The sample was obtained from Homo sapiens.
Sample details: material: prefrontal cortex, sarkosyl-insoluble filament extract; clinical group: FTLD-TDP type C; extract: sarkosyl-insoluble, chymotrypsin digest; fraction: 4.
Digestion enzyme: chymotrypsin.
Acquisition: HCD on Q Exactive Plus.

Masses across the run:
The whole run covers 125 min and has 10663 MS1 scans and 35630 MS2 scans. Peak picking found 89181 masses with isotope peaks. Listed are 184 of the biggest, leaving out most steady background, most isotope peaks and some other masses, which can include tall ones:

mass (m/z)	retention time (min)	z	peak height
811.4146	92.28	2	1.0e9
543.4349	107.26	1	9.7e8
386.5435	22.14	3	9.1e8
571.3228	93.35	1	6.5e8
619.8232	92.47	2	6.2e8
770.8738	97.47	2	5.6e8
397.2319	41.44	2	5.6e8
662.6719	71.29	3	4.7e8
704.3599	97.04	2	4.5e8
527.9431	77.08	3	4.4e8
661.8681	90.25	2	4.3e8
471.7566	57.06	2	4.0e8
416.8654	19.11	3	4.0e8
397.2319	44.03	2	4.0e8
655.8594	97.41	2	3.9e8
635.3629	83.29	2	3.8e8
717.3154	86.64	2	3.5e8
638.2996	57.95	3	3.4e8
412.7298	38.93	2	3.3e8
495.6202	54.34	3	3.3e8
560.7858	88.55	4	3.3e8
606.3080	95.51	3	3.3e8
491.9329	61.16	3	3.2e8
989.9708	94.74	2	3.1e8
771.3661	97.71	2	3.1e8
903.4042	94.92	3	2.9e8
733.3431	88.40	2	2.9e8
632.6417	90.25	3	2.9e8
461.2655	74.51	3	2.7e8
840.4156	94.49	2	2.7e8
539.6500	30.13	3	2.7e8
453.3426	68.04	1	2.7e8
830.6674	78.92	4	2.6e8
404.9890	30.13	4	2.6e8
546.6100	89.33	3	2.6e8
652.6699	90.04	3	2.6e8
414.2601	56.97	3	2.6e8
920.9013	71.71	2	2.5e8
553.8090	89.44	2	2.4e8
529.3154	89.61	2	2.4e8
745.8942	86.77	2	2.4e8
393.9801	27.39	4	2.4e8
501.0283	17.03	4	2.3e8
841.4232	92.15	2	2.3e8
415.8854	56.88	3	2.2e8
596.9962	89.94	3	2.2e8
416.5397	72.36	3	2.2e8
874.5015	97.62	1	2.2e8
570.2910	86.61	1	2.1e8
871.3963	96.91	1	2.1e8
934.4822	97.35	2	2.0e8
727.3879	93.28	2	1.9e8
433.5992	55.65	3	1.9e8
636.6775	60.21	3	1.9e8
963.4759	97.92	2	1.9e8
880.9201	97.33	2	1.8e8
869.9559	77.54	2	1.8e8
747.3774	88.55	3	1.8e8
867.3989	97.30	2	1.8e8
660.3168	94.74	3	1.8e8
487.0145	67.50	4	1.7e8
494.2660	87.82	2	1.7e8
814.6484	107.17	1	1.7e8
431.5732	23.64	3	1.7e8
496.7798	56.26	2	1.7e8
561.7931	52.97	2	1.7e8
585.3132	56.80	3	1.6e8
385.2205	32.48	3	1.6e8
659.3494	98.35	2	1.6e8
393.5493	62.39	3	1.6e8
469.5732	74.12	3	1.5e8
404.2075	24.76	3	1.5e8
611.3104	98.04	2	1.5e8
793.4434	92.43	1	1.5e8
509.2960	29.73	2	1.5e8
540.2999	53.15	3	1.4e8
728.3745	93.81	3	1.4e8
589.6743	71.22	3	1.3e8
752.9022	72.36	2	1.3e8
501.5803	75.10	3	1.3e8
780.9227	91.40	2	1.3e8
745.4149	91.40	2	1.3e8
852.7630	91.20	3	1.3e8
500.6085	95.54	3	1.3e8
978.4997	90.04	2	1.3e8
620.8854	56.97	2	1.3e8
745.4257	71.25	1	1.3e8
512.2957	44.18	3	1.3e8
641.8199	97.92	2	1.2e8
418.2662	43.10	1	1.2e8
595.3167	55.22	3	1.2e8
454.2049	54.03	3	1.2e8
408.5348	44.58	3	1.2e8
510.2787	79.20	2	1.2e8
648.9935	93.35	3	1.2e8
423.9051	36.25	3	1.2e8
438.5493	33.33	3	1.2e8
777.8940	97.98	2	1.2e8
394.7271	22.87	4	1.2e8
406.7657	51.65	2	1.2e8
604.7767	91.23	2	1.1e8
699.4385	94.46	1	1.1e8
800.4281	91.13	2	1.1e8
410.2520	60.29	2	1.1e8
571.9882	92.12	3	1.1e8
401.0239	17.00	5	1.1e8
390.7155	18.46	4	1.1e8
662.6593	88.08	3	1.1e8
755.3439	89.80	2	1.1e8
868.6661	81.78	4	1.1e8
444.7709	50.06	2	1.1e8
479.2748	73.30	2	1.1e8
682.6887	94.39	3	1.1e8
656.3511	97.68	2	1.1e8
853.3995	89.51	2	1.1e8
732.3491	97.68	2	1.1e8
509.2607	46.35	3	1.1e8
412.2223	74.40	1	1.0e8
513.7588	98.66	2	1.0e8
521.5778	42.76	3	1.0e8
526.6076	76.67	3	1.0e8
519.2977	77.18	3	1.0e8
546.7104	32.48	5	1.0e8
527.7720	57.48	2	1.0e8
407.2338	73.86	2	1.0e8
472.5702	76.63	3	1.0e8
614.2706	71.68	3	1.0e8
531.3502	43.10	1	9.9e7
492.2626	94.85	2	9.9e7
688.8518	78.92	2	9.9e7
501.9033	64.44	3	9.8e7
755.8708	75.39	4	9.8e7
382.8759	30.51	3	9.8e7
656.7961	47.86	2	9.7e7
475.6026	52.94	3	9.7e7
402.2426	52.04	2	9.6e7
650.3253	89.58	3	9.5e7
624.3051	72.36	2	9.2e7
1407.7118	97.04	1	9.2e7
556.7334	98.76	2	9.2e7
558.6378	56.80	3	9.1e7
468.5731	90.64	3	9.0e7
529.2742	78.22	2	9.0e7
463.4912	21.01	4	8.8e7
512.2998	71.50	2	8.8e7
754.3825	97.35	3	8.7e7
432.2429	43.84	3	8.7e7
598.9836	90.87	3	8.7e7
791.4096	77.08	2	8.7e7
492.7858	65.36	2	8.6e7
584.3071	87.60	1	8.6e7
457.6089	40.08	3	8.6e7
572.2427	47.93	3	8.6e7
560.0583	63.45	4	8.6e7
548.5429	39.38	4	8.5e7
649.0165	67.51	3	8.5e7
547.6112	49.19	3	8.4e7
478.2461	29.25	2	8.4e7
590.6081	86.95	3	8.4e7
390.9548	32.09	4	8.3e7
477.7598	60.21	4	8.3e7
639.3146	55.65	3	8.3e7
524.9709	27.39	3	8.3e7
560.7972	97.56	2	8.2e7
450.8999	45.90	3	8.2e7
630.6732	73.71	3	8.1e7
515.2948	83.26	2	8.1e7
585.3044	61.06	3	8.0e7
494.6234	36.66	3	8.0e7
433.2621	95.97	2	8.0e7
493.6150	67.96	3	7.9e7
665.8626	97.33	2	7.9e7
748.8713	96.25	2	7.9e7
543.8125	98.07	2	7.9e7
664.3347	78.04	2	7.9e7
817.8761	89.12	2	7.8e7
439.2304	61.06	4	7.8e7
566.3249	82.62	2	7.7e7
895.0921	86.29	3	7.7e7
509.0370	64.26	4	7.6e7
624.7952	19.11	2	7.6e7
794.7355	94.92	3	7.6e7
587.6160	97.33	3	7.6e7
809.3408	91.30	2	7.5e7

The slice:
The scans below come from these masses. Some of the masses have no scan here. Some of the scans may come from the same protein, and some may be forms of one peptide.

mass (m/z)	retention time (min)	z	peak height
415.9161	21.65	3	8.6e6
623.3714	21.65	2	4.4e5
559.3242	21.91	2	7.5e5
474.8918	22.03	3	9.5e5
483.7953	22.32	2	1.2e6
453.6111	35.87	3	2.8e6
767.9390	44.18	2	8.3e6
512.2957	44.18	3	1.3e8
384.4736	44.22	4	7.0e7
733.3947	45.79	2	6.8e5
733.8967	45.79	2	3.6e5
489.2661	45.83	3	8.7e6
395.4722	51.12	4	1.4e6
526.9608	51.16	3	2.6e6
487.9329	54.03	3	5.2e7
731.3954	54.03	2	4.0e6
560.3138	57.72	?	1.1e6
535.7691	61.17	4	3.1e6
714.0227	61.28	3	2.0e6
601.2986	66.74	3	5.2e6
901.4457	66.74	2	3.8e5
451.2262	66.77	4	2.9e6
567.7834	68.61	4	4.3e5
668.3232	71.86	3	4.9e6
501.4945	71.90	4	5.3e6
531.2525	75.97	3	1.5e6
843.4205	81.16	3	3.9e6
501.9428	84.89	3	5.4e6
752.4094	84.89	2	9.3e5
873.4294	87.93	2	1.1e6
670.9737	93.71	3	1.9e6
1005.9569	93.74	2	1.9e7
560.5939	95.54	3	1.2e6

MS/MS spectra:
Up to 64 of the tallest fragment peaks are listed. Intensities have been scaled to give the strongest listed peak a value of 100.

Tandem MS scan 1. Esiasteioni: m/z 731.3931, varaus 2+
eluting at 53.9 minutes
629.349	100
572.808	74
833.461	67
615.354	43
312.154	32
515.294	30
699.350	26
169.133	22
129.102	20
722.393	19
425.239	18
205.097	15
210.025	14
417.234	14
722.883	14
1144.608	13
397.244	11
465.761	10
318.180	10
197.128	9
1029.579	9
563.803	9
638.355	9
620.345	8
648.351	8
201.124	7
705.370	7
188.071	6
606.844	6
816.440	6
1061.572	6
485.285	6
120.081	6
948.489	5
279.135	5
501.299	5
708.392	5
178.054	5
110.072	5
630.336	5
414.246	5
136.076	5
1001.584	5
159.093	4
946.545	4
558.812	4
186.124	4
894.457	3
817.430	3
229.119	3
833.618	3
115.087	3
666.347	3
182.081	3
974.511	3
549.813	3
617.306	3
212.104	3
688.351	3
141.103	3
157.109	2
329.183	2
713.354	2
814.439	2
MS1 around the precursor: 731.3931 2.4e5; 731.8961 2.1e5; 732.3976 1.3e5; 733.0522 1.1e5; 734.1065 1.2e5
Sequence: RKEAYGKPVDIW, 0.99
From: Calcium/calmodulin-dependent protein kinase type II subunit beta (CAMK2B, Q13554)
Annotated peaks: {"immonium Y": 136.076, "immonium W": 159.093, "int(PV-CO)": 169.133, "int(GK)": 186.124, "int(PV)": 197.128, "int(DI-CO)": 201.124, "y1": 205.097, "int(DI)": 229.119, "int(PVD)": 312.154, "y2": 318.180, "int(KEA)": 329.183, "b3": 414.246, "b7++": 417.234, "int(PVDI)": 425.239, "b8++": 465.761, "b4": 485.285, "b9++": 515.294, "b10-H2O++": 563.803, "b10++": 572.808, "b11-H2O++": 620.345, "b11++": 629.349, "b5-H2O": 630.336, "b5": 648.351, "b6": 705.370, "parent-H2O++": 722.393, "parent-NH3++": 722.883, "y7": 814.439, "b7-NH3": 816.440, "b7": 833.461, "a9": 1001.584, "b9": 1029.579, "b10": 1144.608}

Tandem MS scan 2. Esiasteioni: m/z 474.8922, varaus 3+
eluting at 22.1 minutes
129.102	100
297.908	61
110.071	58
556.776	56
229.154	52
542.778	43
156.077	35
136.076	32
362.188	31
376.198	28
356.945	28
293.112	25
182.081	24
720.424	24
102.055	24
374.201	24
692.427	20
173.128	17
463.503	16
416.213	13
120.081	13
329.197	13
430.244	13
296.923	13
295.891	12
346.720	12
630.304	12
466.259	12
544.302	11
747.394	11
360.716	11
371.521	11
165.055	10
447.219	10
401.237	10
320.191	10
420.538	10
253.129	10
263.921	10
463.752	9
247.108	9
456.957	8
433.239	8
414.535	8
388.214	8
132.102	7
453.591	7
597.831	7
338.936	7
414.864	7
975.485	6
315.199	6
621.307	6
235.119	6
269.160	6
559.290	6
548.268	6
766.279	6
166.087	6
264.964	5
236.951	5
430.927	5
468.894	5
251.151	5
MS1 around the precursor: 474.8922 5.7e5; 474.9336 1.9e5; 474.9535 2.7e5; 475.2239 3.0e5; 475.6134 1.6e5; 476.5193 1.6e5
Sequence: RC(+57.02)VKLC(+57.02)TGHEY, 0.99
From: Calcium/calmodulin-dependent protein kinase type II subunit beta (CAMK2B, Q13554)
Annotated peaks: {"immonium E": 102.055, "immonium H": 110.071, "immonium Y": 136.076, "y1": 182.081, "y2-H2O": 293.112, "b5-H2O++": 320.191, "b5++": 329.197, "a3": 388.214, "b4": 544.302, "b9-NH3++": 548.268, "b9++": 556.776, "y6": 766.279, "b8": 975.485}

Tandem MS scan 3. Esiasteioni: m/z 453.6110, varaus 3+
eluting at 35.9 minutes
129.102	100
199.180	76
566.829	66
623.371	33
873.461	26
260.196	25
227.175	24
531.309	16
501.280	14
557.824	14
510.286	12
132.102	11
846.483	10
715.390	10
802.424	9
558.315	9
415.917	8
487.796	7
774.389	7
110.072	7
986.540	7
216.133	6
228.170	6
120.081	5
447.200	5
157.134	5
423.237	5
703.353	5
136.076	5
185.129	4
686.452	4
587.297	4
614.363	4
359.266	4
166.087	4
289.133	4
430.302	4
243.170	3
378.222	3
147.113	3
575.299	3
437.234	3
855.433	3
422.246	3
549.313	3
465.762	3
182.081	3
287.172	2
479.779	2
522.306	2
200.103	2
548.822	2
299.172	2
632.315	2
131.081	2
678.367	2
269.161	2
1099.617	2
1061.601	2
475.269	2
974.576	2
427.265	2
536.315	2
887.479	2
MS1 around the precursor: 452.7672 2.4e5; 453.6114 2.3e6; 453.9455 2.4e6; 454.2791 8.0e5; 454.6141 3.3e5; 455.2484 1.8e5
Sequence: LLASKC(+57.02)KGAAVKL, 0.99
From: Calcium/calmodulin-dependent protein kinase type II subunit beta (CAMK2B, Q13554) (or a close relative)
Annotated peaks: {"y1": 132.102, "int(LA-CO)": 157.134, "int(LA)": 185.129, "a2": 199.180, "int(GAA)": 200.103, "int(SK)": 216.133, "b2": 227.175, "int(VK)": 228.170, "y2-NH3": 243.170, "y2": 260.196, "int(ASK-H2O)": 269.161, "int(ASK)": 287.172, "int(KC(+57.02))": 289.133, "int(GAAV)": 299.172, "y3": 359.266, "y11+++": 378.222, "y12+++": 415.917, "y4": 430.302, "int(ASKC(+57.02))": 447.200, "y9++": 487.796, "y10-H2O++": 522.306, "y10++": 531.309, "y11-H2O++": 557.824, "y11-NH3++": 558.315, "y11++": 566.829, "b12++": 614.363, "y12++": 623.371, "y7": 686.452, "y8": 846.483, "y9": 974.576, "y10": 1061.601, "b11": 1099.617}

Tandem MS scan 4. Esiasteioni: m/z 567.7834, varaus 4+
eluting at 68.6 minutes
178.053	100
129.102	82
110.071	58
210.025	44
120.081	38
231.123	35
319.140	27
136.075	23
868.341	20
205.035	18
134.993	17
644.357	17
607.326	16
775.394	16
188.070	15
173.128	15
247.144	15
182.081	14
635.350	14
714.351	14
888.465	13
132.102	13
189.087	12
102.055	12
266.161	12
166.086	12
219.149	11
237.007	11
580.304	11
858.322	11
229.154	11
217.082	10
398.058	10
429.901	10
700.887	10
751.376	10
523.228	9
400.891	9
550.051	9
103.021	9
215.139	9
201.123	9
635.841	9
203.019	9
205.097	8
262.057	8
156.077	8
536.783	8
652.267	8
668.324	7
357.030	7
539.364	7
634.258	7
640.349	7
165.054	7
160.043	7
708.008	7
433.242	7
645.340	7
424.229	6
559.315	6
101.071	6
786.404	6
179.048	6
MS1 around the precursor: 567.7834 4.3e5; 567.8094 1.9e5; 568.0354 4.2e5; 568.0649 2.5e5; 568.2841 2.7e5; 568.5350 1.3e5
Sequence: KHSNIVRLHDSISEEGFHY, 0.90
From: Calcium/calmodulin-dependent protein kinase type II subunit beta (CAMK2B, Q13554)
Annotated peaks: {"immonium E": 102.055, "immonium H": 110.071, "immonium F": 120.081, "immonium Y": 136.075, "y1": 182.081, "b2": 266.161, "y2": 319.140, "b10+++": 400.891, "b11+++": 429.901, "y4": 523.228, "y5-H2O": 634.258, "b11-H2O++": 635.350, "b11-NH3++": 635.841, "b11++": 644.357, "y5": 652.267, "y17+++": 668.324, "b12++": 700.887, "y7": 868.341}

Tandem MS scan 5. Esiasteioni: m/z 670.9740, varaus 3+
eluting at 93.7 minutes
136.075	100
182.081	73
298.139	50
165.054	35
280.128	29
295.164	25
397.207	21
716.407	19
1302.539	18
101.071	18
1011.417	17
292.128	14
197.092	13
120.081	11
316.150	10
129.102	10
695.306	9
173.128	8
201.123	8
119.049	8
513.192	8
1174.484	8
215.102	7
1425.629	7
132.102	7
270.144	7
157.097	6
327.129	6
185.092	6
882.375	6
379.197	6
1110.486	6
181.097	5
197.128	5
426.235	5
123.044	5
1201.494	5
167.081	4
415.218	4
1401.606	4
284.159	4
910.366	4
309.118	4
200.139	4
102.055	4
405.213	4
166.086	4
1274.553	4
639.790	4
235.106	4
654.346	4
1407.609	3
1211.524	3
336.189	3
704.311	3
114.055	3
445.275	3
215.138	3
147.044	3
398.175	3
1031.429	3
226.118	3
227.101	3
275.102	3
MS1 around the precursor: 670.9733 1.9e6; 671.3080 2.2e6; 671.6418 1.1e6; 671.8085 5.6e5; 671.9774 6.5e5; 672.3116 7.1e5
Sequence: (+42.01)-ATTVTC(+57.02)TRFTDEYQLY, 0.90
From: Calcium/calmodulin-dependent protein kinase type II subunit beta (CAMK2B, Q13554)
Annotated peaks: {"immonium Q": 101.071, "immonium E": 102.055, "b1": 114.055, "immonium F": 120.081, "immonium Y": 136.075, "int(TV-CO)": 173.128, "y1": 182.081, "b2-H2O": 197.092, "int(TV)": 201.123, "b2": 215.102, "int(YQ)": 292.128, "y2": 295.164, "b3-H2O": 298.139, "b3": 316.150, "b4-H2O": 397.207, "y3-H2O": 405.213, "b4": 415.218, "b11-H2O++": 639.790, "b12-H2O++": 704.311, "b12-H2O": 1407.609, "b12": 1425.629}

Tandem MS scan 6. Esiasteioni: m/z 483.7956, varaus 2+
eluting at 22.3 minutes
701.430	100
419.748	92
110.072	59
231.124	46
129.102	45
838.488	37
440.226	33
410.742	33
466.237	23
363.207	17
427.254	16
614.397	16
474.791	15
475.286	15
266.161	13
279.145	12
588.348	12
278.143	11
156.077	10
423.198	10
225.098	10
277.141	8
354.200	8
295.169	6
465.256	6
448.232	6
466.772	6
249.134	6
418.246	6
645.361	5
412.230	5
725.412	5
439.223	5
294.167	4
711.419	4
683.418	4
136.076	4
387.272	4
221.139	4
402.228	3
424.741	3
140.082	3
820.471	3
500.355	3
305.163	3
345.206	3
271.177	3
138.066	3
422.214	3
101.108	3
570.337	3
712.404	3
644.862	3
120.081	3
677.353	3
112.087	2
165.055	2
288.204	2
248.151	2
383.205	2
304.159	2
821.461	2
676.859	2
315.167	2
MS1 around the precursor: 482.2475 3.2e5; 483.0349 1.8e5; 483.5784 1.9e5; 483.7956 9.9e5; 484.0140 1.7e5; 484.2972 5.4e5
Sequence: KHSNIVRL, 0.99
From: Calcium/calmodulin-dependent protein kinase type II subunit beta (CAMK2B, Q13554)
Annotated peaks: {"a1": 101.108, "immonium H": 110.072, "immonium R-NH3": 112.087, "int(HS)": 225.098, "b2-H2O": 248.151, "b2-NH3": 249.134, "b2": 266.161, "y2-NH3": 271.177, "y2": 288.204, "int(SNI)": 315.167, "y3": 387.272, "y7-H2O++": 410.742, "b7++": 418.246, "y7++": 419.748, "parent-H2O++": 474.791, "parent-NH3++": 475.286, "y4": 500.355, "y5": 614.397, "y6-H2O": 683.418, "y6": 701.430, "y7-H2O": 820.471, "y7-NH3": 821.461, "y7": 838.488}

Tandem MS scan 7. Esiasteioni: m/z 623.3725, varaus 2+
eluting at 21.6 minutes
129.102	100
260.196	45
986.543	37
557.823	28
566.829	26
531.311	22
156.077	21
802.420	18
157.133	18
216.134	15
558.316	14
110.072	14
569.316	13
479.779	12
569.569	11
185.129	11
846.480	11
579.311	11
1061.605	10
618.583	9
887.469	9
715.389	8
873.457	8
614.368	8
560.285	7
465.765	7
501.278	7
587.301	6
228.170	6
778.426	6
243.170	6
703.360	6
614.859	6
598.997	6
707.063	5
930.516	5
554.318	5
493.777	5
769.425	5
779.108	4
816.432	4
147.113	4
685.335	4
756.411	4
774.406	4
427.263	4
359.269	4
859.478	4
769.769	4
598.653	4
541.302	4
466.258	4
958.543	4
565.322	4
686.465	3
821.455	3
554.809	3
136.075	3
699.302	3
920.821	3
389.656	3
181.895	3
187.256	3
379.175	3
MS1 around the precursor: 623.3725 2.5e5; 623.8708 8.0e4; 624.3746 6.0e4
Against scan 3, the neutral mass is about 113.08 Da lighter. Shared peaks include scan 3's y2, y3, y7, y8, y10, y10++ and y11++. Shifted by that mass, divided by the ion's charge: that scan's b11 to 986.543 (b10 here), b12++ to 557.823 (b11++ here).
Sequence: LASKC(+57.02)KGAAVKL, 0.99
From: Calcium/calmodulin-dependent protein kinase type II subunit beta (CAMK2B, Q13554) (or a close relative)
Annotated peaks: {"a2": 157.133, "b2": 185.129, "int(SK)": 216.134, "int(VK)": 228.170, "y2-NH3": 243.170, "y2": 260.196, "y3": 359.269, "b10++": 493.777, "y10++": 531.311, "b11++": 557.823, "y11-NH3++": 558.316, "b5": 560.285, "y11++": 566.829, "parent-H2O++": 614.368, "parent-NH3++": 614.859, "y7": 686.465, "b8": 816.432, "y8": 846.480, "a9": 859.478, "b9": 887.469, "a10": 958.543, "b10": 986.543, "y10": 1061.605}

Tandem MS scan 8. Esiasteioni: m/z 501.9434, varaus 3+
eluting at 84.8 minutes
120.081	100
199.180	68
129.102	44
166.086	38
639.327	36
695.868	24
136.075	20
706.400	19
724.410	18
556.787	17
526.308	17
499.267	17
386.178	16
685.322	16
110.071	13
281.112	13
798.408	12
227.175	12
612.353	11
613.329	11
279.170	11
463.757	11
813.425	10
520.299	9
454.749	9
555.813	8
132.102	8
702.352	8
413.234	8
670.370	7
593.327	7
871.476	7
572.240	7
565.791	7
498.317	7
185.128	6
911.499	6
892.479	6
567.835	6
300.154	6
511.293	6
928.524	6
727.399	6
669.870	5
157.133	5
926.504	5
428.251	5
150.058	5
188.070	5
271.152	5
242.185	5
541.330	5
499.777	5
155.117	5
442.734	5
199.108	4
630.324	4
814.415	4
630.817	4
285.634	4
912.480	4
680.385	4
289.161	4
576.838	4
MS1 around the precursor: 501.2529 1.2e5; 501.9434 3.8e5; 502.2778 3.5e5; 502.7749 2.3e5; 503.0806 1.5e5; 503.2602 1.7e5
Sequence: LINRN(+0.98)GELKLADF, 0.85 or LIN(+0.98)RNGELKLADF, 0.10
Too few site-determining ions to place the modification firmly.
From: Cyclin-dependent kinase 5 (CDK5, Q00535)
Annotated peaks (top candidate): {"immonium F": 120.081, "int(LA-CO)": 157.133, "y1": 166.086, "int(LA)": 185.128, "a2": 199.180, "b2": 227.175, "int(LK)": 242.185, "int(NR)": 271.152, "y2": 281.112, "int(GEL)": 300.154, "int(NRN(+0.98))": 386.178, "int(GELK)": 428.251, "b9-H2O++": 511.293, "b9++": 520.299, "b10-H2O++": 567.835, "b10++": 576.838, "y5": 593.327, "y11-H2O++": 630.324, "y11-NH3++": 630.817, "y11++": 639.327, "b12++": 669.870, "b12++ iso1": 670.370, "y12++": 695.868, "b7": 798.408, "y8": 892.479, "b8": 911.499}

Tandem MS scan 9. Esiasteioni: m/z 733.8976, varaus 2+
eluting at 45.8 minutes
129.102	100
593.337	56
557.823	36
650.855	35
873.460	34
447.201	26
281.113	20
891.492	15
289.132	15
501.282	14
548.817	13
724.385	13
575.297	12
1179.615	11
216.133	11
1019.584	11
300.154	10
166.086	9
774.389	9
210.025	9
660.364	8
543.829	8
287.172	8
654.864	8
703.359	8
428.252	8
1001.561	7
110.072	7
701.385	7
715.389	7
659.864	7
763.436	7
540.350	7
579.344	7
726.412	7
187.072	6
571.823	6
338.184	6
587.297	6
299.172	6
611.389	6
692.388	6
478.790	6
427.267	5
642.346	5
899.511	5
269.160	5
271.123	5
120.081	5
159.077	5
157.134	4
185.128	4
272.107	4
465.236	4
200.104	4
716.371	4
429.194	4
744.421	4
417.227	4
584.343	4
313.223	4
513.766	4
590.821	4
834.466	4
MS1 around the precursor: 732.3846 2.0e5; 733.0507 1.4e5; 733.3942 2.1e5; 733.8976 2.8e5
Sequence: ASKC(+57.02)KGAAVKLADF picked at isotope +1, 0.99
From: Calcium/calmodulin-dependent protein kinase type II subunit beta (CAMK2B, Q13554) (or a close relative)
Annotated peaks: {"immonium F": 120.081, "int(LA-CO)": 157.134, "b2": 159.077, "y1": 166.086, "int(LA)": 185.128, "int(AD)": 187.072, "int(GAA)": 200.104, "int(SK)": 216.133, "b3-H2O": 269.160, "y2": 281.113, "b3": 287.172, "int(KC(+57.02))": 289.132, "int(GAAV)": 299.172, "int(LAD)": 300.154, "int(KLA)": 313.223, "int(KC(+57.02)K)": 417.227, "int(KLAD)": 428.252, "b4-H2O": 429.194, "b4": 447.201, "y4": 465.236, "b10++": 501.282, "b11-H2O++": 548.817, "b11++": 557.823, "b5": 575.297, "b12-H2O++": 584.343, "y5": 593.337, "b13-NH3++": 642.346, "b13++": 650.855, "y6": 692.388, "b7": 703.359, "parent-H2O++": 724.385, "y7": 763.436, "b8": 774.389, "y8": 834.466, "b9": 873.460, "y9": 891.492, "b10": 1001.561, "y10": 1019.584, "y11": 1179.615}

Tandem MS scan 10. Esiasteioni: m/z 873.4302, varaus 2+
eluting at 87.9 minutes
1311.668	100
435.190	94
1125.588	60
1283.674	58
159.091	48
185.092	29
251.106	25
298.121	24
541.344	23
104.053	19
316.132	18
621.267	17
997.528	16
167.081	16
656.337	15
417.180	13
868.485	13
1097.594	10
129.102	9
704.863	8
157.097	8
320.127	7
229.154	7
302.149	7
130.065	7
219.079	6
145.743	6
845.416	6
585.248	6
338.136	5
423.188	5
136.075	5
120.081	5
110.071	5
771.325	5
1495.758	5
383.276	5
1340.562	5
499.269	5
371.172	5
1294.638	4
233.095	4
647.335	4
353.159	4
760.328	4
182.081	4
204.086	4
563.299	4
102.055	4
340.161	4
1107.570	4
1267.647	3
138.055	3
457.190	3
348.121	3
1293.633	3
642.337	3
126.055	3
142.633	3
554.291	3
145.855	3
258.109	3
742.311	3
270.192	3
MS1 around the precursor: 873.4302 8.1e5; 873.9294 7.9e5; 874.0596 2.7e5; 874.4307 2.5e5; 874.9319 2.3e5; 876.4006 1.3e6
Sequence: RLLGTPTEEQWPSMT, 0.99
From: Cyclin-dependent kinase 5 (CDK5, Q00535)
Annotated peaks: {"y1-H2O": 102.055, "immonium M": 104.053, "int(PS-CO)": 157.097, "immonium W": 159.091, "int(PS-H2O)": 167.081, "int(PS)": 185.092, "int(SM)": 219.079, "y2-H2O": 233.095, "y2": 251.106, "int(EQ)": 258.109, "b2": 270.192, "int(PSM-H2O)": 298.121, "int(PSM)": 316.132, "y3-H2O": 320.127, "y3": 338.136, "int(WPS-H2O)": 353.159, "int(WPS)": 371.172, "b3": 383.276, "y4-H2O": 417.180, "y4": 435.190, "int(PTEE)": 457.190, "b9++": 499.269, "b5": 541.344, "b10-H2O++": 554.291, "b10++": 563.299, "int(PTEEQ)": 585.248, "y5": 621.267, "b11-H2O++": 647.335, "b11++": 656.337, "b12++": 704.863, "int(PTEEQW)": 771.325, "b8": 868.485, "b9": 997.528, "a10": 1097.594, "b10-H2O": 1107.570, "b10": 1125.588, "a11": 1283.674, "b11-NH3": 1294.638, "b11": 1311.668, "b13": 1495.758}

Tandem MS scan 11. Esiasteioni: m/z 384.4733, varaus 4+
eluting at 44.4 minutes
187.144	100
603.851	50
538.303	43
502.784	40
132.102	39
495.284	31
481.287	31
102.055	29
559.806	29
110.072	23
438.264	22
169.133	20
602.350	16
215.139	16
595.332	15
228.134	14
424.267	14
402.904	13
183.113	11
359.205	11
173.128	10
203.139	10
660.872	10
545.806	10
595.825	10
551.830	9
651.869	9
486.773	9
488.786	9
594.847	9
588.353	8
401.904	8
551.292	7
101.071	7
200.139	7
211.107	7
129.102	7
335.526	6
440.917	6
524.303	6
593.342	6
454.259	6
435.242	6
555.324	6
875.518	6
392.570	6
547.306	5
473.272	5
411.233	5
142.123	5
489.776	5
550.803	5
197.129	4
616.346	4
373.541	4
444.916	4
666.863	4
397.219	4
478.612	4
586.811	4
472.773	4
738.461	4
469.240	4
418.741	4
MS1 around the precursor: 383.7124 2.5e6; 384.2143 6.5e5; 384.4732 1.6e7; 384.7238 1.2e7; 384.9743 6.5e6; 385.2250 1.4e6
Sequence: TINPAKRITAHEAL, 0.99
From: Calcium/calmodulin-dependent protein kinase type II subunit beta (CAMK2B, Q13554)
Annotated peaks: {"immonium E": 102.055, "immonium H": 110.072, "y1": 132.102, "a2": 187.144, "b2-H2O": 197.129, "int(AK)": 200.139, "y2": 203.139, "b2": 215.139, "int(IN)": 228.134, "b11+++": 401.904, "y11+++": 402.904, "int(NPAK)": 411.233, "y12+++": 440.917, "b12+++": 444.916, "y4": 469.240, "y13+++": 478.612, "y10++": 555.324, "b11-H2O++": 593.342, "y11-H2O++": 594.847, "y11-NH3++": 595.332, "b11++": 602.350, "y11++": 603.851, "y12-H2O++": 651.869, "y12++": 660.872}

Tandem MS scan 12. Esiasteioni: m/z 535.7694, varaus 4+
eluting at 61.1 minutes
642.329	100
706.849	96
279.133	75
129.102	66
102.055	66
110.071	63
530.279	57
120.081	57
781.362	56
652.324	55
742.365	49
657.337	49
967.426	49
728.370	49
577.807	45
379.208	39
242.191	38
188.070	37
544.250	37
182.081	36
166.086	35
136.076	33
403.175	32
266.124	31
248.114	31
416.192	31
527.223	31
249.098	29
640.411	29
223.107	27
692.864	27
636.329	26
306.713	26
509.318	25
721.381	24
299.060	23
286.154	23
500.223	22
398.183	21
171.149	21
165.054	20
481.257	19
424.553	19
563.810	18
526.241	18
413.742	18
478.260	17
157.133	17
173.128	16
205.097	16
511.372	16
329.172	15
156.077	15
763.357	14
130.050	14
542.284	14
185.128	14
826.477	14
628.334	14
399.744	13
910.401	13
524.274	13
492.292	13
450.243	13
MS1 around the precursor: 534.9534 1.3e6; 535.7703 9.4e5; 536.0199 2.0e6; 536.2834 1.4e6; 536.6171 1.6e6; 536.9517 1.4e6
Sequence: KC(+57.02)NPVQRISAEEALQHPY, 0.99
From: Cyclin-dependent kinase 5 (CDK5, Q00535)
Annotated peaks: {"immonium E": 102.055, "immonium H": 110.071, "immonium Y": 136.076, "y1": 182.081, "y2": 279.133, "y5++": 329.172, "int(LQH)": 379.208, "y3-H2O": 398.183, "b3": 403.175, "y3": 416.192, "int(ALQH)": 450.243, "b4": 500.223, "y4-H2O": 526.241, "y4-NH3": 527.223, "b9++": 542.284, "y4": 544.250, "b10++": 577.807, "b11++": 642.329, "y5": 657.337, "b12++": 706.849, "y6": 728.370, "b13++": 742.365}

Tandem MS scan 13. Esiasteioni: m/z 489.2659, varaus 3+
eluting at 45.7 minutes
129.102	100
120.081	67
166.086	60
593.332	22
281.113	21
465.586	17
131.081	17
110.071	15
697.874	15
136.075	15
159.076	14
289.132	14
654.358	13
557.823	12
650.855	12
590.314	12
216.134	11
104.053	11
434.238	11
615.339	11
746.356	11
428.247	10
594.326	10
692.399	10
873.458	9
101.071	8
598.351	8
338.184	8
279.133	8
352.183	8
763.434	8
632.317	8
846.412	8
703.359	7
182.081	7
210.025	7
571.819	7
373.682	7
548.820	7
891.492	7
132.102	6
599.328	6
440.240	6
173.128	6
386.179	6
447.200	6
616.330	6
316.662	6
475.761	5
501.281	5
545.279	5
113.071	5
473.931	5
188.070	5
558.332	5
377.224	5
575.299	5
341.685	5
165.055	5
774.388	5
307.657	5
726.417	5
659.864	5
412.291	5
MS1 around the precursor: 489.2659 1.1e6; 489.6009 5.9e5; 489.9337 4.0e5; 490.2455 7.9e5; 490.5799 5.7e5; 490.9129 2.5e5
Sequence: ASKC(+57.02)KGAAVKLADF, 0.99
From: Calcium/calmodulin-dependent protein kinase type II subunit beta (CAMK2B, Q13554) (or a close relative)
Annotated peaks: {"immonium F": 120.081, "a2": 131.081, "b2": 159.076, "y1": 166.086, "int(SK)": 216.134, "y2": 281.113, "int(KC(+57.02))": 289.132, "b6-H2O++": 307.657, "b6++": 316.662, "b7++": 352.183, "int(AVKL)": 412.291, "int(KLAD)": 428.247, "b4": 447.200, "y13+++": 465.586, "b10++": 501.281, "b11-H2O++": 548.820, "b11++": 557.823, "b5": 575.299, "y11++": 590.314, "y5": 593.332, "b6": 632.317, "b13++": 650.855, "y12++": 654.358, "y6": 692.399, "y13++": 697.874, "b7": 703.359, "y7": 763.434, "b8": 774.388, "b9": 873.458, "y9": 891.492}

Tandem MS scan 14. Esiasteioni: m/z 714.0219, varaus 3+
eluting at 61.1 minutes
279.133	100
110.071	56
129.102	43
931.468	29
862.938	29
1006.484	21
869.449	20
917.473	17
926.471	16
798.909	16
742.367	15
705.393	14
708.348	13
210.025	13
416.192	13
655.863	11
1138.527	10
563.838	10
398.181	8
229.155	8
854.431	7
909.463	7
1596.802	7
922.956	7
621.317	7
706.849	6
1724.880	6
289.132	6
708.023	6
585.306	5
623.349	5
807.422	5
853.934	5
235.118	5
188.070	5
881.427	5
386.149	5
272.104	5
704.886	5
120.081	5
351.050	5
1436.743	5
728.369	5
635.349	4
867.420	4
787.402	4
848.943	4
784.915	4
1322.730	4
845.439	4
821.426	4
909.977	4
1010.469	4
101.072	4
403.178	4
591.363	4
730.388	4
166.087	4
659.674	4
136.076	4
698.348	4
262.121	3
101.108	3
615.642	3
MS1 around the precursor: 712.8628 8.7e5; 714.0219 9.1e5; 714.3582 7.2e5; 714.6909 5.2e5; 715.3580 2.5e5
The same neutral mass as scan 12, in a different charge state and at about the same time. Recurring here: scan 12's b3, b12++, b13++, y2, y3 and y6.
Sequence: KC(+57.02)NPVQRISAEEALQHPY, 0.90
From: Cyclin-dependent kinase 5 (CDK5, Q00535)
Annotated peaks: {"immonium Q": 101.072, "a1": 101.108, "immonium H": 110.071, "immonium Y": 136.076, "int(HP)": 235.118, "b2-NH3": 272.104, "y2": 279.133, "b2": 289.132, "b3-NH3": 386.149, "y3-H2O": 398.181, "b3": 403.178, "y3": 416.192, "b12++": 706.849, "parent-H2O+++": 708.023, "parent-NH3+++": 708.348, "y6": 728.369, "b13++": 742.367, "b14++": 798.909, "b15-H2O++": 853.934, "b15-NH3++": 854.431, "b15++": 862.938, "y15++": 869.449, "y16-H2O++": 917.473, "b16-NH3++": 922.956, "y16++": 926.471, "b16++": 931.468, "y17++": 1006.484, "b14": 1596.802, "b15": 1724.880}

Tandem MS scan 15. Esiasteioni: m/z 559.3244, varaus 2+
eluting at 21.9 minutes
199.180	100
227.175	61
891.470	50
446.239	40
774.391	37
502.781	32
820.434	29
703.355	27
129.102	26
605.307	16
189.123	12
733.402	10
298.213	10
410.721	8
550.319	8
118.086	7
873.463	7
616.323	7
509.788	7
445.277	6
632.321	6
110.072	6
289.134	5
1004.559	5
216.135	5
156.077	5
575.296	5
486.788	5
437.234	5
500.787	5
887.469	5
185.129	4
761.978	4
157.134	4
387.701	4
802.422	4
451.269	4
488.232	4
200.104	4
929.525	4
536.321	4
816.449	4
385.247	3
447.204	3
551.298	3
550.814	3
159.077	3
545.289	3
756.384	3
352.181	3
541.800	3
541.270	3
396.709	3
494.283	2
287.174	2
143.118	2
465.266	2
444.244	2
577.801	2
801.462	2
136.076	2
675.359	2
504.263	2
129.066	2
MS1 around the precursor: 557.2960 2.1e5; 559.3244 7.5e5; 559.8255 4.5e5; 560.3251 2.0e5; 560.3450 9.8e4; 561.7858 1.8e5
Relative to scan 3, this peptide measures about 241.18 Da lighter. The peaks in common include scan 3's b2. Shifted by that mass: that scan's y3 to 118.086 (y1 here), y4 to 189.123 (y2 here), y7 to 445.277 (y5 here), y8 to 605.307 (y6 here), y9 to 733.402 (y7 here).
Sequence: LLASKC(+57.02)KGAAV, 0.99
From: Calcium/calmodulin-dependent protein kinase type II subunit beta (CAMK2B, Q13554) (or a close relative)
Annotated peaks: {"y1": 118.086, "int(GA)": 129.066, "int(LA-CO)": 157.134, "int(AS)": 159.077, "int(LA)": 185.129, "y2": 189.123, "a2": 199.180, "int(GAA)": 200.104, "int(SK)": 216.135, "b2": 227.175, "int(KC(+57.02))": 289.134, "b3": 298.213, "b4": 385.247, "y8++": 410.721, "y9-H2O++": 437.234, "y5": 445.277, "y9++": 446.239, "int(ASKC(+57.02))": 447.204, "b9++": 465.266, "b10++": 500.787, "y10++": 502.781, "int(SKC(+57.02)K)": 504.263, "parent-H2O++": 550.319, "parent-NH3++": 550.814, "y6": 605.307, "y7": 733.402, "b7": 801.462, "y8-H2O": 802.422, "y8": 820.434, "y9-H2O": 873.463, "y9": 891.470, "b9": 929.525, "y10": 1004.559}

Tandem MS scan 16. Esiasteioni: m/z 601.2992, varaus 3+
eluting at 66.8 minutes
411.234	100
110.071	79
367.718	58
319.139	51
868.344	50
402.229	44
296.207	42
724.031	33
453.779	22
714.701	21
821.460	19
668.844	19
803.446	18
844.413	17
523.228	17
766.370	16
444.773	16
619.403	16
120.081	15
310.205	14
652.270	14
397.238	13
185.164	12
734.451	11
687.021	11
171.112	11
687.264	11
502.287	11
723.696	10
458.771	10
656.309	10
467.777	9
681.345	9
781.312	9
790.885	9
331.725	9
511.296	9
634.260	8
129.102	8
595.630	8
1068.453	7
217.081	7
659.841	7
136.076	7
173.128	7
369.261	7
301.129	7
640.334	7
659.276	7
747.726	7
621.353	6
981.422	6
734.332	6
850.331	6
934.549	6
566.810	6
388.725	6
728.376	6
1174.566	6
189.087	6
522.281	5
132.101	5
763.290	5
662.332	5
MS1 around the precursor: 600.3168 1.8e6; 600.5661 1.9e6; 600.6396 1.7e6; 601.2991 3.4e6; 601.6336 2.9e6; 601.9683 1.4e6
Compared with scan 4, the neutral mass is about 466.23 Da lighter. Shared peaks include that scan's y2, y4, y5 and y7. Shifted by that mass, divided by the ion's charge: scan 4's b11++ to 411.234 (b7++ here), b12++ to 467.777 (b8++ here).
Sequence: IVRLHDSISEEGFHY, 0.99
From: Calcium/calmodulin-dependent protein kinase type II subunit beta (CAMK2B, Q13554) (or a close relative)
Annotated peaks: {"immonium H": 110.071, "immonium F": 120.081, "immonium Y": 136.076, "a2": 185.164, "int(SE-CO)": 189.087, "int(SE)": 217.081, "y2-H2O": 301.129, "b5++": 310.205, "y2": 319.139, "b6++": 367.718, "b3": 369.261, "b7-H2O++": 402.229, "b7++": 411.234, "b8-H2O++": 458.771, "b8++": 467.777, "b9-H2O++": 502.287, "b9++": 511.296, "int(RLHD)": 522.281, "y4": 523.228, "b10-H2O++": 566.810, "b5": 619.403, "y5-H2O": 634.260, "b11++": 640.334, "y5": 652.270, "b12-H2O++": 659.841, "b12++": 668.844, "y6": 781.312, "b7-H2O": 803.446, "b7": 821.460, "y7-H2O": 850.331, "y7": 868.344, "b8": 934.549, "y8": 981.422, "y9": 1068.453}

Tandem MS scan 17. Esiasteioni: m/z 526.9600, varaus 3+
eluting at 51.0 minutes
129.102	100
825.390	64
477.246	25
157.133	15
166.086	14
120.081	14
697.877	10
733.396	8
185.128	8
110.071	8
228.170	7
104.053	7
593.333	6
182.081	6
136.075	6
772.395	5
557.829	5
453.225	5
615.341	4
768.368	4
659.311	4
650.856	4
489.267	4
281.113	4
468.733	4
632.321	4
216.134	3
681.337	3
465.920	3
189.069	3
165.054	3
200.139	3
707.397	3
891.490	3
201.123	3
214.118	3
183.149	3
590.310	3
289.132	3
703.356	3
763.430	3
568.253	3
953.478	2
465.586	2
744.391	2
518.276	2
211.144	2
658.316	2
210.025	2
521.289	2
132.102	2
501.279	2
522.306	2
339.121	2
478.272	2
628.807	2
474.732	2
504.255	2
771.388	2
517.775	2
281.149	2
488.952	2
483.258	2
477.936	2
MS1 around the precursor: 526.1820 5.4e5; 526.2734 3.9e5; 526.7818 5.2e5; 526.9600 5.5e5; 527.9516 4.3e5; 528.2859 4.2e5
Compared with scan 13, this peptide measures about 113.08 Da heavier. Recurring here: scan 13's y1, y2, y5, y7, y9, y11++, y13++ and y13+++. Shifted by that mass, divided by the ion's charge: that scan's b10++ to 557.829 (b11++ here), b13++ to 707.397 (b14++ here).
Sequence: LASKC(+57.02)KGAAVKLADF, 0.99
From: Calcium/calmodulin-dependent protein kinase type II subunit beta (CAMK2B, Q13554) (or a close relative)
Annotated peaks: {"immonium F": 120.081, "a2": 157.133, "y1": 166.086, "b2": 185.128, "y2": 281.113, "y13+++": 465.586, "y13+++ iso1": 465.920, "y14+++": 489.267, "int(SKC(+57.02)K)": 504.255, "parent-NH3+++": 521.289, "b11++": 557.829, "y11++": 590.310, "y5": 593.333, "y13++": 697.877, "b14++": 707.397, "y14++": 733.396, "y7": 763.430, "y9": 891.490}

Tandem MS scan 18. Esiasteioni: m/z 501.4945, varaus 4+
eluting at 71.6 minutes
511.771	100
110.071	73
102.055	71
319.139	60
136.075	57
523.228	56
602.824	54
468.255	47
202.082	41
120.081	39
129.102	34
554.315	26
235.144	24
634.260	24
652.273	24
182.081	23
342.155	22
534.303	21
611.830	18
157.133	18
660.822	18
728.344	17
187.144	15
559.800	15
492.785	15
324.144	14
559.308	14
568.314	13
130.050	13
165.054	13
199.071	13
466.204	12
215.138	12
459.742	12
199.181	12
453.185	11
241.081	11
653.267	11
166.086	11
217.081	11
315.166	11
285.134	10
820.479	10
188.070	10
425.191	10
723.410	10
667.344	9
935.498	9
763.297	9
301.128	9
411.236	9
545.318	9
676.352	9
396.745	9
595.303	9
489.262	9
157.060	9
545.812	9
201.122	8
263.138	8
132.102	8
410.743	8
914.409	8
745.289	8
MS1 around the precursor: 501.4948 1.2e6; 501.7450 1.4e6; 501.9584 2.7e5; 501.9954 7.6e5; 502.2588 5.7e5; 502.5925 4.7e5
Compared with scan 16, this peptide measures about 201.07 Da heavier. Recurring here: that scan's y2, y4 and y5. Shifted by that mass, divided by the ion's charge: scan 16's b5 to 820.479 (b7 here), b5++ to 410.743 (b7++ here), b6++ to 468.255 (b8++ here), b7++ to 511.771 (b9++ here), b8++ to 568.314 (b10++ here).
Sequence: SNIVRLHDSISEEGFHY, 0.99
From: Calcium/calmodulin-dependent protein kinase type II subunit beta (CAMK2B, Q13554)
Annotated peaks: {"immonium E": 102.055, "immonium H": 110.071, "immonium F": 120.081, "immonium Y": 136.075, "y1": 182.081, "int(SE-H2O)": 199.071, "int(SI)": 201.122, "b2": 202.082, "int(SE)": 217.081, "int(FH)": 285.134, "y2-H2O": 301.128, "b3": 315.166, "y2": 319.139, "int(GFH)": 342.155, "b7++": 410.743, "b8-NH3++": 459.742, "y3": 466.204, "b8++": 468.255, "b9++": 511.771, "y4": 523.228, "b10-H2O++": 559.308, "b10-NH3++": 559.800, "b10++": 568.314, "b11-H2O++": 602.824, "b11++": 611.830, "y5-H2O": 634.260, "y5": 652.273, "b12-H2O++": 667.344, "b12++": 676.352, "y6-H2O": 763.297, "b7": 820.479, "b8": 935.498}

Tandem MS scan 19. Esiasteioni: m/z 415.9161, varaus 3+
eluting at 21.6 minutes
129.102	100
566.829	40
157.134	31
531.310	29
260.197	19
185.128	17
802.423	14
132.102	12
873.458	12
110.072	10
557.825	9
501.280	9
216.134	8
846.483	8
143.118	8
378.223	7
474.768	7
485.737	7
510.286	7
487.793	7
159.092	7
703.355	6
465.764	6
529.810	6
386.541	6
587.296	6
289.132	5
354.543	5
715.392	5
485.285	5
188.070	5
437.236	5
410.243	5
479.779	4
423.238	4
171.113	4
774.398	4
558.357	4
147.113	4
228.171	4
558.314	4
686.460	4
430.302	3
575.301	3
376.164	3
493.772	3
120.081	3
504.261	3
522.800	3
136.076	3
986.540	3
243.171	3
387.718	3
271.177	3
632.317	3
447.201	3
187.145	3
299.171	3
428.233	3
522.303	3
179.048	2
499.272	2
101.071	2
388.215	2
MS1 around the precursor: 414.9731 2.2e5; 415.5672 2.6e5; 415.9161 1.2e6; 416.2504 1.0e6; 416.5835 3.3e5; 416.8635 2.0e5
Same neutral mass as scan 7, at another charge and at about the same time. Shared peaks include scan 7's b10, b10++, b11++, y2, y7, y8, y10++ and y11++.
Sequence: LASKC(+57.02)KGAAVKL, 0.99
From: Calcium/calmodulin-dependent protein kinase type II subunit beta (CAMK2B, Q13554) (or a close relative)
Annotated peaks: {"y1": 132.102, "a2": 157.134, "b2": 185.128, "y2-NH3": 243.171, "y2": 260.197, "int(GAAV)": 299.171, "y10+++": 354.543, "int(SKC(+57.02))": 376.164, "y11+++": 378.223, "parent-NH3+++": 410.243, "y4": 430.302, "int(ASKC(+57.02))": 447.201, "y9++": 487.793, "b10++": 493.772, "int(SKC(+57.02)K)": 504.261, "y10-H2O++": 522.303, "y10-NH3++": 522.800, "y10++": 531.310, "b11++": 557.825, "y11-NH3++": 558.314, "y6": 558.357, "y11++": 566.829, "y7": 686.460, "y8": 846.483, "b10": 986.540}

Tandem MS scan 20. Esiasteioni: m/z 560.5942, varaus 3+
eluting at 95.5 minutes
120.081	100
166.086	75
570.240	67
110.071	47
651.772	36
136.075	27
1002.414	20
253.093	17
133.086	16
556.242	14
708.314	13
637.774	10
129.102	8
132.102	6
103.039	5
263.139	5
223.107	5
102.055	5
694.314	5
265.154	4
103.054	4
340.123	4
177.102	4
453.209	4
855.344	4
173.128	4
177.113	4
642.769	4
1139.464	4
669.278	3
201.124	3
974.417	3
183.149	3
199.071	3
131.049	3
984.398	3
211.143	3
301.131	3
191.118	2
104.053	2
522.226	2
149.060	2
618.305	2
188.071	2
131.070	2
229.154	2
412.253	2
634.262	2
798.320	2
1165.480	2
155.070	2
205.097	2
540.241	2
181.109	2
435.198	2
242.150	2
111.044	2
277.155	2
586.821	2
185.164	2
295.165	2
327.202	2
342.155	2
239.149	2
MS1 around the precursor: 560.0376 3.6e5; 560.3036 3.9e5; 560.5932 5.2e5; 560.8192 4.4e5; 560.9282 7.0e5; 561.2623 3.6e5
Sequence: HDSISEEGFHYLVF, 0.99
From: Calcium/calmodulin-dependent protein kinase type II subunit beta (CAMK2B, Q13554) (or a close relative)
Annotated peaks: {"immonium E": 102.055, "immonium H": 110.071, "immonium F": 120.081, "immonium Y": 136.075, "y1": 166.086, "int(SI-CO)": 173.128, "int(GF-CO)": 177.102, "int(SI)": 201.124, "int(GF)": 205.097, "b2": 253.093, "y2": 265.154, "int(YL)": 277.155, "int(HY)": 301.131, "b3": 340.123, "int(GFH)": 342.155, "b4-H2O": 435.198, "b4": 453.209, "b5-H2O": 522.226, "b5": 540.241, "b10++": 570.240, "b11-H2O++": 642.769, "b11++": 651.772, "b6": 669.278, "b12++": 708.314, "b7": 798.320, "b8": 855.344, "a9": 974.417, "b9-H2O": 984.398, "b9": 1002.414, "b10": 1139.464}

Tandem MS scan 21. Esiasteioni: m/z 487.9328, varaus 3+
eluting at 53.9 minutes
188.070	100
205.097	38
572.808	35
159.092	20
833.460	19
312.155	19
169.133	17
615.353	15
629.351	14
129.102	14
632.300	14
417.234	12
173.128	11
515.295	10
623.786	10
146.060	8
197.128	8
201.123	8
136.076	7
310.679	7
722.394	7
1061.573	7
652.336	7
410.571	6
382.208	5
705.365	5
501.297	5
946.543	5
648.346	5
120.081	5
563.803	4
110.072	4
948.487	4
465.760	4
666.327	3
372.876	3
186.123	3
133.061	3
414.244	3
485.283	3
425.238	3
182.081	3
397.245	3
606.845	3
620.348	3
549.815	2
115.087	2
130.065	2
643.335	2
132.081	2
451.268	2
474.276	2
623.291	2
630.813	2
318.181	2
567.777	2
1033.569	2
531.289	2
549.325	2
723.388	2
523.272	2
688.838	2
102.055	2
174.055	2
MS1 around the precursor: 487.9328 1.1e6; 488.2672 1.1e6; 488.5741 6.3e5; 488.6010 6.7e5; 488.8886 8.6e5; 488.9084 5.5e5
The same neutral mass as scan 1, in a different charge state and at about the same time. The peaks in common include scan 1's b7, b7++, b8++, b9++, b10++, b11++, y1 and y2.
Sequence: RKEAYGKPVDIW, 0.99
From: Calcium/calmodulin-dependent protein kinase type II subunit beta (CAMK2B, Q13554)
Annotated peaks: {"immonium E": 102.055, "immonium Y": 136.076, "immonium W": 159.092, "y1": 205.097, "int(PVD)": 312.155, "y2": 318.181, "b3": 414.244, "b7++": 417.234, "int(PVDI)": 425.238, "b8++": 465.760, "b4": 485.283, "b9++": 515.295, "b10-H2O++": 563.803, "b10++": 572.808, "b11-H2O++": 620.348, "b11++": 629.351, "b5": 648.346, "b6": 705.365, "b7": 833.460}

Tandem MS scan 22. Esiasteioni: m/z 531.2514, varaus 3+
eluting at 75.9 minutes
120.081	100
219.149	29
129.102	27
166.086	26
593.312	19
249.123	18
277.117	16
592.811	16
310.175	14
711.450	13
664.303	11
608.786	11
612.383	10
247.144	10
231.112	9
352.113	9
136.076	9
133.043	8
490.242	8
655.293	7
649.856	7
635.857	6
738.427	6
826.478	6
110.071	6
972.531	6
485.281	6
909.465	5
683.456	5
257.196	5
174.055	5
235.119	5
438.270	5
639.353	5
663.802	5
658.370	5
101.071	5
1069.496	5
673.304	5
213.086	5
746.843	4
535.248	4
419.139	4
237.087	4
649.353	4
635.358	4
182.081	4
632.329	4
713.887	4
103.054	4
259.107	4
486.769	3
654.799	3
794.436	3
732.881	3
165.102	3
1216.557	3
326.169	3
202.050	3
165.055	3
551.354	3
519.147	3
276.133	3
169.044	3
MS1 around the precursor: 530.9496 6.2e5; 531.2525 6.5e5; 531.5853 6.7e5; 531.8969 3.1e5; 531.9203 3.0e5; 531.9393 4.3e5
Sequence: VFEFC(+57.02)DQDLKKY, 0.99
From: Cyclin-dependent kinase 5 (CDK5, Q00535)
Annotated peaks: {"immonium Q": 101.071, "immonium F": 120.081, "immonium C(cam)": 133.043, "immonium Y": 136.076, "y1": 182.081, "a2": 219.149, "b2": 247.144, "int(FE-CO)": 249.123, "int(KK)": 257.196, "int(FE-H2O)": 259.107, "int(FE)": 277.117, "y2": 310.175, "y3": 438.270, "int(C(+57.02)DQD)": 519.147, "y8++": 535.248, "y4": 551.354, "y9++": 608.786, "y5-NH3": 649.353, "y10-H2O++": 664.303, "y10++": 673.304, "y11++": 746.843, "y6": 794.436, "y7": 909.465, "y8": 1069.496, "y9": 1216.557}
Another precursor seems to contribute: IRSQPGVPHPDIQF [z=3] - y1 166.086, b4 485.281, b6 639.353, b7 738.427, b9 972.531

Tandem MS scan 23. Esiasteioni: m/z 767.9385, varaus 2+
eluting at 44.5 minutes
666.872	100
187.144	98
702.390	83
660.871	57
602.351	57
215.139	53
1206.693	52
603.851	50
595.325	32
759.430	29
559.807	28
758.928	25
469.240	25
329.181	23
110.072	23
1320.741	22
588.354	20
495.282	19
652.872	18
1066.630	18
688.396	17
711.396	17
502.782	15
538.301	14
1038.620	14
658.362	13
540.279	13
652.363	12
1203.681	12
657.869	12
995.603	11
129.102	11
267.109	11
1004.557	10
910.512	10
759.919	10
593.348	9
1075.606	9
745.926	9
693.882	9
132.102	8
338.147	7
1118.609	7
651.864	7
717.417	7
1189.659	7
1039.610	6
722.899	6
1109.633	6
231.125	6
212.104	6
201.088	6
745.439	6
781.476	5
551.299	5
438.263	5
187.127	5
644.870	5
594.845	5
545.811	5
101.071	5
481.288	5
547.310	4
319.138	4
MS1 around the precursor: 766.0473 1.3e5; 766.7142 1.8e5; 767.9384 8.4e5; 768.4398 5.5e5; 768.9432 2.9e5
The same neutral mass as scan 11, in a different charge state and at about the same time. Shared peaks include scan 11's b2, b11++, y1, y4, y11++ and y12++.
Sequence: TINPAKRITAHEAL, 0.99
From: Calcium/calmodulin-dependent protein kinase type II subunit beta (CAMK2B, Q13554)
Annotated peaks: {"immonium H": 110.072, "y1": 132.102, "a2": 187.144, "int(EA)": 201.088, "int(NP)": 212.104, "b2": 215.139, "int(HE)": 267.109, "b3": 329.181, "int(AHE)": 338.147, "y4": 469.240, "y5": 540.279, "b11-H2O++": 593.348, "y11-H2O++": 594.845, "b11++": 602.351, "y11++": 603.851, "y12-H2O++": 651.864, "y12-NH3++": 652.363, "b12-H2O++": 657.869, "b12-NH3++": 658.362, "y12++": 660.871, "b12++": 666.872, "b13-NH3++": 693.882, "b13++": 702.390, "y13++": 717.417, "parent-H2O++": 758.928, "parent-NH3++": 759.430, "b7": 781.476, "y8": 910.512, "b9": 995.603, "y9": 1038.620, "b10": 1066.630, "y10": 1109.633, "y11-NH3": 1189.659, "b11": 1203.681, "y11": 1206.693, "y12": 1320.741}

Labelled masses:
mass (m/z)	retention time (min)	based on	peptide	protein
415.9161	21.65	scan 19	LASKC(+57.02)KGAAVKL	CAMK2B (or a close relative)
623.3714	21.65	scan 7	LASKC(+57.02)KGAAVKL	CAMK2B (or a close relative)
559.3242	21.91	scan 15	LLASKC(+57.02)KGAAV	CAMK2B (or a close relative)
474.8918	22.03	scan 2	RC(+57.02)VKLC(+57.02)TGHEY	CAMK2B
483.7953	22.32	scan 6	KHSNIVRL	CAMK2B
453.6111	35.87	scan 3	LLASKC(+57.02)KGAAVKL	CAMK2B (or a close relative)
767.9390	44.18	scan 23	TINPAKRITAHEAL	CAMK2B
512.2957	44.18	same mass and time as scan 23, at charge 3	TINPAKRITAHEAL	CAMK2B
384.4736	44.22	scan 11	TINPAKRITAHEAL	CAMK2B
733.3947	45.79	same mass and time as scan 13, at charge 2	ASKC(+57.02)KGAAVKLADF	CAMK2B (or a close relative)
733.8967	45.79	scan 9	ASKC(+57.02)KGAAVKLADF picked at isotope +1	CAMK2B (or a close relative)
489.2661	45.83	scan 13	ASKC(+57.02)KGAAVKLADF	CAMK2B (or a close relative)
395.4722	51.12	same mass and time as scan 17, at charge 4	LASKC(+57.02)KGAAVKLADF	CAMK2B (or a close relative)
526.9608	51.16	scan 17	LASKC(+57.02)KGAAVKLADF	CAMK2B (or a close relative)
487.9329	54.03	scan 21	RKEAYGKPVDIW	CAMK2B
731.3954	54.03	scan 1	RKEAYGKPVDIW	CAMK2B
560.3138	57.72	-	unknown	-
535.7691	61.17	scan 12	KC(+57.02)NPVQRISAEEALQHPY	CDK5
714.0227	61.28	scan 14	KC(+57.02)NPVQRISAEEALQHPY	CDK5
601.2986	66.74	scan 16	IVRLHDSISEEGFHY	CAMK2B (or a close relative)
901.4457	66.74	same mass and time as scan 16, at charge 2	IVRLHDSISEEGFHY	CAMK2B (or a close relative)
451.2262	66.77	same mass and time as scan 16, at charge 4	IVRLHDSISEEGFHY	CAMK2B (or a close relative)
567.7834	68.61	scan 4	KHSNIVRLHDSISEEGFHY	CAMK2B
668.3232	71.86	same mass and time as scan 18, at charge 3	SNIVRLHDSISEEGFHY	CAMK2B
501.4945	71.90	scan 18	SNIVRLHDSISEEGFHY	CAMK2B
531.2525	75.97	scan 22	VFEFC(+57.02)DQDLKKY	CDK5
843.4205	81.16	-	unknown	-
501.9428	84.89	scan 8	LINRN(+0.98)GELKLADF (site uncertain)	CDK5
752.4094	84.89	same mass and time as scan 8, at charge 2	LINRN(+0.98)GELKLADF (site uncertain)	CDK5
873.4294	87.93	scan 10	RLLGTPTEEQWPSMT	CDK5
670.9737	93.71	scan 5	(+42.01)-ATTVTC(+57.02)TRFTDEYQLY	CAMK2B
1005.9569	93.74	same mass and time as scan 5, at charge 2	(+42.01)-ATTVTC(+57.02)TRFTDEYQLY	CAMK2B
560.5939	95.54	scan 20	HDSISEEGFHYLVF	CAMK2B (or a close relative)

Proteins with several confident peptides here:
- Scans 1, 2, 3, 4, 5, 6, 7, 9, 11, 13, 15, 16, 17, 18, 19, 20, 21 and 23: 14 peptides of Calcium/calmodulin-dependent protein kinase type II subunit beta (CAMK2B, Q13554). These scans cover residues 2-17, 30-40, 69-90, 143-158, 187-198 and 254-267 of its 666 residues. 7 of the peptides could also come from a close relative.
- Scans 8, 10, 12, 14 and 22: 4 peptides of Cyclin-dependent kinase 5 (CDK5, Q00535). These scans cover residues 79-90, 133-145, 217-231 and 268-285 of its 292 residues.